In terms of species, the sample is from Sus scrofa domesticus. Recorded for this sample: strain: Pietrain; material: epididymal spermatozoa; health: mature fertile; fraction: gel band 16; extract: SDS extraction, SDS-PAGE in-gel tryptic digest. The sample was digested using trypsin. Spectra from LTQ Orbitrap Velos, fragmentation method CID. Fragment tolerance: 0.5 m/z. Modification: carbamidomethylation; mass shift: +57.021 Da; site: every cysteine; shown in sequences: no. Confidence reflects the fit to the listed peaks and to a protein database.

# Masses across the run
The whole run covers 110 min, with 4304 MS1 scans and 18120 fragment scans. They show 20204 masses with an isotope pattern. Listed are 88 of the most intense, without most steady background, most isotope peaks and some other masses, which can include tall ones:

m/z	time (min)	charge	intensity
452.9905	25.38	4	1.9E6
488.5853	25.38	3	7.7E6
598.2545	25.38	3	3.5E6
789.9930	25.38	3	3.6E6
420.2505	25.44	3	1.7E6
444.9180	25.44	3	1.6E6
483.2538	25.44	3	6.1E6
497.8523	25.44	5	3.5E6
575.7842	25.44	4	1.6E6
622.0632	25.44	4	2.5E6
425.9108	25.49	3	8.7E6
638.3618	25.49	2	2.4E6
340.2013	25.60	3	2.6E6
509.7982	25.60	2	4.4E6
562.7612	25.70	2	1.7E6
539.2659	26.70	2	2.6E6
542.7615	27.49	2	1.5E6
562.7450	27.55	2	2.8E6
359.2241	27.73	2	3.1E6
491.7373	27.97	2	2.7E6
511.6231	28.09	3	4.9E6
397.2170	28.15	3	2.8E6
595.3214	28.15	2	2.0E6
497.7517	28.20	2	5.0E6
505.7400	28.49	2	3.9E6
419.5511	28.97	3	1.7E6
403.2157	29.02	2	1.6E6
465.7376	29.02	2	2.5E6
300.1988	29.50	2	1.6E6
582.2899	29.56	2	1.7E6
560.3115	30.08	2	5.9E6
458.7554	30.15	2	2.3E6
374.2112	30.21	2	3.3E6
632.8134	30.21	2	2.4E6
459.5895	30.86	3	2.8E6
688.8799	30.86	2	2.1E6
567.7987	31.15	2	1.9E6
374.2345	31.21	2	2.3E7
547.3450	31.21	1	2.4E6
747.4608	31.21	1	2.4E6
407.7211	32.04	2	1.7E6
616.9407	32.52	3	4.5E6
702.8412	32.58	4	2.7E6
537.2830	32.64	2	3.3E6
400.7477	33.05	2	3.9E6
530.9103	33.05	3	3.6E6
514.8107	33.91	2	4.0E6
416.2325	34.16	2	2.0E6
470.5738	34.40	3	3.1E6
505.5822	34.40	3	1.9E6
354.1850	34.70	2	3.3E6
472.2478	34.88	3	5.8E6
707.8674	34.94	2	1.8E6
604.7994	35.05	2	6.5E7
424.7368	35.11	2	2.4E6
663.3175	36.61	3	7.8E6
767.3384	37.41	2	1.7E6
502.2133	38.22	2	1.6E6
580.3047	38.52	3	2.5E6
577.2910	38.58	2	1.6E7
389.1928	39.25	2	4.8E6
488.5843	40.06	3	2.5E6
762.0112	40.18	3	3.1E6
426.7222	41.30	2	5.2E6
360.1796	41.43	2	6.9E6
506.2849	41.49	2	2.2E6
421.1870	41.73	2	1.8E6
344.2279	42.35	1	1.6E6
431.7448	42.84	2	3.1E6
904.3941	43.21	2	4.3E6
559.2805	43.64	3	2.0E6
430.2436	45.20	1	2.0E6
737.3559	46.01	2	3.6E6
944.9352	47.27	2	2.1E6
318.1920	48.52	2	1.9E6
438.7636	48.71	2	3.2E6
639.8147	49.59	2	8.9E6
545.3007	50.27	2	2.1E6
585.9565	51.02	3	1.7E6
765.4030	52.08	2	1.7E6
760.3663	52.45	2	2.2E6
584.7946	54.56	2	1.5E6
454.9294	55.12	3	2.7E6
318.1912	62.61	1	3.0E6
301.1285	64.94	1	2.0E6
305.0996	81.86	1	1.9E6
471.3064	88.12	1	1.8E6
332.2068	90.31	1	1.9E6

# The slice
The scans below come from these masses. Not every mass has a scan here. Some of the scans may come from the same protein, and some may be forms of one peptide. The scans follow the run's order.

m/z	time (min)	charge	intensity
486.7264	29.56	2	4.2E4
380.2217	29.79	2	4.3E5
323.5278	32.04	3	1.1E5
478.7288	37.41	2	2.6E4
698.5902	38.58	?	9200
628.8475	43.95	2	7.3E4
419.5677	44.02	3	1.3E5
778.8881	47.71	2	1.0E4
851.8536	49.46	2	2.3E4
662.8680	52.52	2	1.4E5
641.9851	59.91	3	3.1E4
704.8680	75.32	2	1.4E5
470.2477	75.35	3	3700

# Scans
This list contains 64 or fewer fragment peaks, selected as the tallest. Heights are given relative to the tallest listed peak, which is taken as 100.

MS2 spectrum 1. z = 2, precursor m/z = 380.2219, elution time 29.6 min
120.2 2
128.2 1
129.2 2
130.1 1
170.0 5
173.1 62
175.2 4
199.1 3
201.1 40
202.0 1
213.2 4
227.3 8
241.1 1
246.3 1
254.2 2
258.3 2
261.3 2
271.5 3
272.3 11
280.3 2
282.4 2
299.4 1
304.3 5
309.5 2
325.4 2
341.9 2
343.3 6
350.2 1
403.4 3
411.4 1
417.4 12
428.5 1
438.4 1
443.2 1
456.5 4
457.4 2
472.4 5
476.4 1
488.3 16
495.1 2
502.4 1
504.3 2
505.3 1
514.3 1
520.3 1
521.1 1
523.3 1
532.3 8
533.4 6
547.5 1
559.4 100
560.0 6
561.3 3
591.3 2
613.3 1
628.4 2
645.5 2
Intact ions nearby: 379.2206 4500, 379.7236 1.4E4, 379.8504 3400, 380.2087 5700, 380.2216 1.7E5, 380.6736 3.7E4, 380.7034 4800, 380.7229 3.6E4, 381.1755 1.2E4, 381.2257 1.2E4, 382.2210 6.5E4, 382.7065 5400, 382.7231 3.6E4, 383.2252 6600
Ion assignments: {"y(1)+": 175.2, "y(2)+": 304.3, "y(3)+": 417.4, "y(4)+": 488.3, "y(5)+": 559.4, "y(5)++": 280.3, "b(2)+": 201.1, "b(3)+": 272.3, "b(4)+": 343.3, "b(5)+": 456.5, "b(4)-H2O+": 325.4, "a(2)+": 173.1, "b(5)+ 13C": 457.4}
Best match: SLAALER, probability 95%
Source protein: Sperm acrosome associated 7 (SPACA7, A0A287AFA6)

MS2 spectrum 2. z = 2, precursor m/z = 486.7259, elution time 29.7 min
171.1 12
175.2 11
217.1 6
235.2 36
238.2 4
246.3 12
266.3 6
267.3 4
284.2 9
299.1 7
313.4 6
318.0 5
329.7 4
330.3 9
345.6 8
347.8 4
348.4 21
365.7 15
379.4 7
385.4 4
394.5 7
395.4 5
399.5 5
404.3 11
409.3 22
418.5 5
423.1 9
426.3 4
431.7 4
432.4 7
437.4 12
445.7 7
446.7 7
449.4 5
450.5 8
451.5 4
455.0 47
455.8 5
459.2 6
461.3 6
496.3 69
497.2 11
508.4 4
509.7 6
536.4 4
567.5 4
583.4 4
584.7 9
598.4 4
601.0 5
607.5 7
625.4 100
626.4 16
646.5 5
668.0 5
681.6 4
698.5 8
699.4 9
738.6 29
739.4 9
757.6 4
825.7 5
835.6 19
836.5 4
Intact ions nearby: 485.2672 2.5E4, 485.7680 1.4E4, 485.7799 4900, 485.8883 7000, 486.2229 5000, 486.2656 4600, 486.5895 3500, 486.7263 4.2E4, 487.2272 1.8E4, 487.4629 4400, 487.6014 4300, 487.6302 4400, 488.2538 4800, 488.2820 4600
Ion assignments: {"y(1)+": 175.2, "y(2)+": 246.3, "y(3)+": 409.3, "y(4)+": 496.3, "y(5)+": 625.4, "y(6)+": 738.6, "b(2)+": 235.2, "b(3)+": 348.4, "y(5)-H2O+": 607.5, "y(7)-H2O++": 404.3, "b(2)-H2O+": 217.1, "b(3)-H2O+": 330.3, "b(4)-H2O+": 459.2, "a(6)+": 699.4, "y(4)+ 13C": 497.2, "y(5)+ 13C": 626.4, "y(6)+ 13C": 739.4}
Best match: M(ox)SLESYAR, probability 99%
Source protein: IQ motif containing F5 (LOC100620512, A0A4X1SEM2)

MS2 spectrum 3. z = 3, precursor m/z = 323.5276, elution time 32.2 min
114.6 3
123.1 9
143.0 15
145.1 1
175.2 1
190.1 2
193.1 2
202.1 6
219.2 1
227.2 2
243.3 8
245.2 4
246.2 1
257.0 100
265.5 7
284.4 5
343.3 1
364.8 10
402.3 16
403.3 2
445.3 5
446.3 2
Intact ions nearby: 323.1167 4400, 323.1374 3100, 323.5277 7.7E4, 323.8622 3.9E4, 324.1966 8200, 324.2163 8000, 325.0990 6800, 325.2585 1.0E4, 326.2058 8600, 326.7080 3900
Ion assignments: {"a(2)+": 143.0, "y(5)++ or b(5)++": 257.0}
Best match: VAREGLPAR, probability 60% / anything else, probability 40%
Source protein: Uncharacterized protein (A0A4X1T362), if the peptide is right

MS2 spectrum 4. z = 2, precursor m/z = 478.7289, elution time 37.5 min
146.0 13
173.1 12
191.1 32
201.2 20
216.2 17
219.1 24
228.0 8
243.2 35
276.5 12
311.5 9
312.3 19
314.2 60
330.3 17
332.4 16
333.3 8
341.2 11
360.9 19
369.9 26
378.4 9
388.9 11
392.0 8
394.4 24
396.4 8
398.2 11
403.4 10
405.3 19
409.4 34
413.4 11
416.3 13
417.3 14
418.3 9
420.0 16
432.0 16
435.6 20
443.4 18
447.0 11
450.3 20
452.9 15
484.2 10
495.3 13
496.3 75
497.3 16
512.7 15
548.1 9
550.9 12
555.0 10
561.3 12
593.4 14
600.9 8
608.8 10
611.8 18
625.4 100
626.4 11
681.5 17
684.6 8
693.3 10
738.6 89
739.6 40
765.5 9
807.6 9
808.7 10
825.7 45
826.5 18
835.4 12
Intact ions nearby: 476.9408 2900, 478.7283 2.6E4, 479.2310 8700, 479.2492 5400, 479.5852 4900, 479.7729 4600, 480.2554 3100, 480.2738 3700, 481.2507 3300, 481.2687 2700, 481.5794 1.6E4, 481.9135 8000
Against scan 2, the neutral mass is about 15.99 Da lighter. The peaks in common include scan 2's y(3)+, y(4)+, y(5)+ and y(6)+. Moved by the same mass: scan 2's b(2)+ to 219.1, b(3)+ to 332.4.
Ion assignments: {"y(3)+": 409.4, "y(4)+": 496.3, "y(5)+": 625.4, "y(6)+": 738.6, "y(6)++": 369.9, "y(7)+": 825.7, "y(7)++": 413.4, "b(2)+": 219.1, "b(3)+": 332.4, "b(2)-H2O+": 201.2, "b(3)-H2O+": 314.2, "b(6)-H2O+": 693.3, "a(2)+": 191.1, "y(4)+ 13C": 497.3, "y(5)+ 13C": 626.4, "y(6)+ 13C": 739.6, "y(7)+ 13C": 826.5}
Best match: MSLESYAR, probability 99%
Source protein: IQ motif containing F5 (LOC100620512, A0A4X1SEM2)

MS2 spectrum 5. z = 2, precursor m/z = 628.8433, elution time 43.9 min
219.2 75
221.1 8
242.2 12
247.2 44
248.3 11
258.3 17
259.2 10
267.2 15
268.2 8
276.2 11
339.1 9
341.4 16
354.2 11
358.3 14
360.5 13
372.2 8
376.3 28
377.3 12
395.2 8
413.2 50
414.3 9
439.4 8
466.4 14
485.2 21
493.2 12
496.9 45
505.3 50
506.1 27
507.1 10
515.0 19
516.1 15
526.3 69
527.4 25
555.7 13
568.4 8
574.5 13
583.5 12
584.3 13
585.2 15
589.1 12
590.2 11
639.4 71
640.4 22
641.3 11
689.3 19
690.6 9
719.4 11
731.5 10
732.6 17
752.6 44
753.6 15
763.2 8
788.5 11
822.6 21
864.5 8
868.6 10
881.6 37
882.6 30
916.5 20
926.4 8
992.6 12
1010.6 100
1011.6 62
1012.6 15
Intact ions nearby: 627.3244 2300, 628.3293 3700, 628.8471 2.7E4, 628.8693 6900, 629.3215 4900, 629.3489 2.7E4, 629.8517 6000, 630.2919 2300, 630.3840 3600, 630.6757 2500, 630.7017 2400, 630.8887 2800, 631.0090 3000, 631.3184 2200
Ion assignments: {"y(2)+": 276.2, "y(3)+": 413.2, "y(4)+": 526.3, "y(5)+": 639.4, "y(6)+": 752.6, "y(7)+": 881.6, "y(8)+": 1010.6, "b(2)+": 247.2, "b(3)+": 376.3, "b(4)+": 505.3, "b(6)+": 731.5, "y(3)-H2O+": 395.2, "y(7)-NH3+": 864.5, "y(8)-H2O+": 992.6, "b(3)-H2O+": 358.3, "a(2)+": 219.2, "y(3)+ 13C": 414.3, "y(4)+ 13C": 527.4, "y(5)+ 13C": 640.4, "y(6)+ 13C": 753.6, "y(8)+ 13C": 1011.6}
Best match: FVEEIIIHEK, probability 90%
Source protein: Acrosin (ACR, P08001)

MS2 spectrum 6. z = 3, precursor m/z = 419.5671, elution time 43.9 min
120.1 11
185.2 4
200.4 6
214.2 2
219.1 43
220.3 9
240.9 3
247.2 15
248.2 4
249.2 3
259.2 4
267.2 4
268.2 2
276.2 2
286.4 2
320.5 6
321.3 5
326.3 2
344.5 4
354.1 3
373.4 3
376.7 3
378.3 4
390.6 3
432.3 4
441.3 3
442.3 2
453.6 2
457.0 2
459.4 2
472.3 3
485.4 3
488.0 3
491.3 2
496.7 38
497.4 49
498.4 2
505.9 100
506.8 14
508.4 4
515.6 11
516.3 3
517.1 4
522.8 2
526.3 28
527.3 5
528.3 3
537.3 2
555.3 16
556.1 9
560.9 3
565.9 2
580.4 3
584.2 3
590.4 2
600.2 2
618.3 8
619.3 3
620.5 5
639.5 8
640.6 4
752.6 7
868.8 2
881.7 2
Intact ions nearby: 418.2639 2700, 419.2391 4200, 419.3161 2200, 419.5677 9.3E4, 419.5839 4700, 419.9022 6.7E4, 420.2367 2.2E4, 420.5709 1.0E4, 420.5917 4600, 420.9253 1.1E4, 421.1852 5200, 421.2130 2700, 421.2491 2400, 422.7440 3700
Same neutral mass as scan 5, in a different charge state and at about the same time. Shared peaks include scan 5's b(2)+, y(2)+, y(4)+, y(5)+, y(6)+ and y(7)+.
Ion assignments: {"y(2)+": 276.2, "y(4)+": 526.3, "y(5)+": 639.5, "y(6)+": 752.6, "y(7)+": 881.7, "y(7)++": 441.3, "y(8)++": 505.9, "y(9)++": 555.3, "b(2)+": 247.2, "b(5)+": 618.3, "y(8)-H2O++": 496.7, "a(2)+": 219.1, "immonium F": 120.1, "y(4)+ 13C": 527.3, "b(5)+ 13C": 619.3, "y(5)+ 13C": 640.6}
Best match: FVEEIIIHEK, probability 99%
Source protein: Acrosin (ACR, P08001)

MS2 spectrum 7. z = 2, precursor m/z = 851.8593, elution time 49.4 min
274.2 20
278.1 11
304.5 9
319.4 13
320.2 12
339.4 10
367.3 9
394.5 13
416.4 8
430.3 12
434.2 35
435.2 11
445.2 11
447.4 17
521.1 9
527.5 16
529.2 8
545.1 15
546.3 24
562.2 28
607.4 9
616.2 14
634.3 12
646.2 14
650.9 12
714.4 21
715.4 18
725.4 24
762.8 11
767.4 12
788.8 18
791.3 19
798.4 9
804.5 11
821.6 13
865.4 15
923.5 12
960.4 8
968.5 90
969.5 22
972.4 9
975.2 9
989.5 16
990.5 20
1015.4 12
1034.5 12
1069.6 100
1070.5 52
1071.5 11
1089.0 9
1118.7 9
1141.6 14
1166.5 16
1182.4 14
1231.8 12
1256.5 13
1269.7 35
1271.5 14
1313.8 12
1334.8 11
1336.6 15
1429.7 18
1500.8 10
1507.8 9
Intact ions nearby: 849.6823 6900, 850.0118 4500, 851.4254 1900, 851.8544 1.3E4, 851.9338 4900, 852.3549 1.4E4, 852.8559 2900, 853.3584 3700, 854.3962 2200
Ion assignments: {"y(4)+": 447.4, "y(5)+": 562.2, "y(6)+": 725.4, "y(8)+": 968.5, "y(9)+": 1069.6, "y(11)+": 1269.7, "y(12)+": 1429.7, "b(2)+": 274.2, "b(3)+": 434.2, "b(5)+": 634.3, "b(9)+": 1141.6, "b(10)+": 1256.5, "y(4)-NH3+": 430.3, "b(8)-H2O+": 960.4, "b(3)+ 13C": 435.2, "y(8)+ 13C": 969.5, "y(9)+ 13C": 1070.5}
Best match: SWCSLTENYDQDGK, probability 90%
Source protein: Fibronectin type-II domain-containing protein (A0A8W4FFK4)

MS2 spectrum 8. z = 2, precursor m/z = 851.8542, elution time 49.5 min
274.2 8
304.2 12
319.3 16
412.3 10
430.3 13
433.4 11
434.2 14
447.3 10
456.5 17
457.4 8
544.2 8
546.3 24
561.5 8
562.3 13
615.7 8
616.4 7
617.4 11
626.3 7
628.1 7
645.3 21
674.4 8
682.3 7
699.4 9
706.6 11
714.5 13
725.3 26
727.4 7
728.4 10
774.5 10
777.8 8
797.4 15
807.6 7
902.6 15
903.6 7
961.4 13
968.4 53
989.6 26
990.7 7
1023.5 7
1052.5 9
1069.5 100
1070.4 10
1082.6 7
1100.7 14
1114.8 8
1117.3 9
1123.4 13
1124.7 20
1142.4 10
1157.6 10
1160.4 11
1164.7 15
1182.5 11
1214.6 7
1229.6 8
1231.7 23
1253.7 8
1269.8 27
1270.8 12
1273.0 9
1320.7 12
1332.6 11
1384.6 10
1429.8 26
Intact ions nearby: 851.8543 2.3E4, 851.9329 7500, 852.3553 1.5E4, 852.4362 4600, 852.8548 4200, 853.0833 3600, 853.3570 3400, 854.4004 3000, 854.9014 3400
The same precursor as scan 7 and at about the same time. Recurring here: scan 7's b(3)+, y(4)+, y(5)+, y(6)+, y(8)+, y(9)+, y(11)+ and y(12)+.
Ion assignments: {"y(3)+": 319.3, "y(4)+": 447.3, "y(5)+": 562.3, "y(6)+": 725.3, "y(8)+": 968.4, "y(9)+": 1069.5, "y(10)+": 1182.5, "y(11)+": 1269.8, "y(12)+": 1429.8, "b(2)+": 274.2, "b(3)+": 434.2, "b(11)+": 1384.6, "y(4)-NH3+": 430.3, "y(5)-H2O+": 544.2, "y(9)-NH3+": 1052.5, "y(11)-H2O++": 626.3, "b(5)-H2O+": 616.4, "b(8)-NH3+": 961.4, "b(9)-H2O+": 1123.4, "y(9)+ 13C": 1070.4, "y(11)+ 13C": 1270.8}
Best match: SWCSLTENYDQDGK, probability 99%
Source protein: Fibronectin type-II domain-containing protein (A0A8W4FFK4)

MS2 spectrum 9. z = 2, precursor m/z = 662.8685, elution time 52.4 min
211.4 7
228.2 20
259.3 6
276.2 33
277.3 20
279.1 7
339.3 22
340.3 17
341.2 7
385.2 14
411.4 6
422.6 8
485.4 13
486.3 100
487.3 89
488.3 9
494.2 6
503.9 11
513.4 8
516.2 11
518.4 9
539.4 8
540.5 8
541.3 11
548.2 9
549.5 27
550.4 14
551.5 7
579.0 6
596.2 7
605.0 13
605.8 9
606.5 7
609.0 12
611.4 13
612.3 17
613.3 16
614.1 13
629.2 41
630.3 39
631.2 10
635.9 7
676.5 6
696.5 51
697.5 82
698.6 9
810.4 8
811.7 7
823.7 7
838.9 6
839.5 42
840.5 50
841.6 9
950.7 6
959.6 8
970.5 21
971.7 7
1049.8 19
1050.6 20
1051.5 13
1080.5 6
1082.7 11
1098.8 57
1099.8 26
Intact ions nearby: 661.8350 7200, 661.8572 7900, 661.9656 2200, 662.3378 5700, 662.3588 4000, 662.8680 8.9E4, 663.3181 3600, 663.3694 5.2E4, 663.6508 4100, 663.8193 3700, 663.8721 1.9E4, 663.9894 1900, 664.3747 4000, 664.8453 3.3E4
Ion assignments: {"y(2)+": 276.2, "y(4)+": 486.3, "y(6)+": 696.5, "y(8)++": 485.4, "y(9)++": 549.5, "b(2)+": 228.2, "b(4)+": 516.2, "b(5)+": 629.2, "b(7)+": 839.5, "y(2)-NH3+": 259.3, "b(3)-NH3+": 339.3, "b(5)-H2O+": 611.4, "b(5)-NH3+": 612.3}
Best match: VQQCIPLPIKE, probability 99%
Source protein: IQ motif containing F5 (LOC100620512, A0A4X1SEM2)

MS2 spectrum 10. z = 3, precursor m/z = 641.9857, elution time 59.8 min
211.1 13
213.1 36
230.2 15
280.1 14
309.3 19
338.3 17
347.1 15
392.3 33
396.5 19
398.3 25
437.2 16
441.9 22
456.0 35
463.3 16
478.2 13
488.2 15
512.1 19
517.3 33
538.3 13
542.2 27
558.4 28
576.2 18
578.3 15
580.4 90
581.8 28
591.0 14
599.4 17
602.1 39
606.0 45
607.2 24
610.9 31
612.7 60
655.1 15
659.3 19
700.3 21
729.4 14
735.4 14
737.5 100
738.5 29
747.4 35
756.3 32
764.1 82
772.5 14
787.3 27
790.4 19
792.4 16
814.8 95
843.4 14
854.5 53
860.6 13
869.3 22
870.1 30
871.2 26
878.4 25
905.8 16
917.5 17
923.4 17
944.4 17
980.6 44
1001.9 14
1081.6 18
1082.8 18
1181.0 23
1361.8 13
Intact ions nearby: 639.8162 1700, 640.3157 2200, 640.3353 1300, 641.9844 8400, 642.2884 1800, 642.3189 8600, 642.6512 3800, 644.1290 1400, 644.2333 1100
Ion assignments: {"y(4)+": 517.3, "y(6)+": 737.5, "y(7)+": 923.4, "y(8)+": 980.6, "y(9)+": 1081.6, "y(10)++": 591.0, "y(12)++": 764.1, "y(13)++": 814.8, "y(14)++": 878.4, "b(4)+": 398.3, "b(5)+": 558.4, "b(7)+": 843.4, "b(8)+": 944.4, "y(6)+ 13C": 738.5}
Best match: APQTCWVTGWGYLKEK, probability 99%
Source protein: Acrosin (ACR, P08001)

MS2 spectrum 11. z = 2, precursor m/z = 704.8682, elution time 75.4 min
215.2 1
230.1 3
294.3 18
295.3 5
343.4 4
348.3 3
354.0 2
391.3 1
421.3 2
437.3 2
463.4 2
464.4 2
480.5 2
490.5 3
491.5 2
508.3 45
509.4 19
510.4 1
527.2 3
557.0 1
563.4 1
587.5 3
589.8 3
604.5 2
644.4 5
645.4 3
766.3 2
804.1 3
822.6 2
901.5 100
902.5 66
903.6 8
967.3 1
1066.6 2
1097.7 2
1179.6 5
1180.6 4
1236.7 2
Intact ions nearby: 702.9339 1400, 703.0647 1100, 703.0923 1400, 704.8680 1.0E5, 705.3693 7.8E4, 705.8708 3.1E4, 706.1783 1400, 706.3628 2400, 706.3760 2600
Ion assignments: {"y(3)+": 230.1, "y(4)+": 343.4, "y(7)+": 644.4, "y(9)+": 901.5, "y(11)+": 1097.7, "b(2)+": 215.2, "b(5)+": 508.3, "b(8)+": 822.6, "b(10)+": 1066.6, "b(11)+": 1179.6, "b(12)+": 1236.7, "b(3)-H2O+": 294.3, "b(4)-H2O+": 391.3, "b(5)+ 13C": 509.4, "y(7)+ 13C": 645.4, "y(9)+ 13C": 902.5, "b(11)+ 13C": 1180.6}
Best match: ITPPVPCGPFIGPG, probability 99%
Source protein: Acrosin (ACR, P08001)

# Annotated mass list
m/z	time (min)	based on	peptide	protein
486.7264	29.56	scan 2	M(ox)SLESYAR	IQ motif containing F5 (A0A4X1SEM2)
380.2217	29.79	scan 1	SLAALER	SPACA7
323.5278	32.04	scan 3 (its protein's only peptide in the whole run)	VAREGLPAR (uncertain)	Uncharacterized protein (A0A4X1T362), if the peptide is right (rests on one peptide)
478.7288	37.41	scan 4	MSLESYAR	IQ motif containing F5 (A0A4X1SEM2)
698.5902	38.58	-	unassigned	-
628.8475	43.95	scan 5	FVEEIIIHEK	ACR
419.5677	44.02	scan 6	FVEEIIIHEK	ACR
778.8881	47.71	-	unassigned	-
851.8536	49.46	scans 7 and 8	SWCSLTENYDQDGK	Fibronectin type-II domain-containing protein (A0A8W4FFK4)
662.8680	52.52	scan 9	VQQCIPLPIKE	IQ motif containing F5 (A0A4X1SEM2)
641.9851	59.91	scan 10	APQTCWVTGWGYLKEK	ACR
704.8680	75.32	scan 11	ITPPVPCGPFIGPG	ACR
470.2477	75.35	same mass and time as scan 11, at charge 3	ITPPVPCGPFIGPG	ACR

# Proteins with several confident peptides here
- Scans 2, 4 and 9: 2 peptides of IQ motif containing F5 (LOC100620512, A0A4X1SEM2). These scans cover residues 60-67 and 139-149 of its 149 residues.
- Scans 5, 6, 10 and 11: 3 peptides of Acrosin (ACR, P08001). These scans cover residues 122-131, 146-159 and 171-186 of its 415 residues.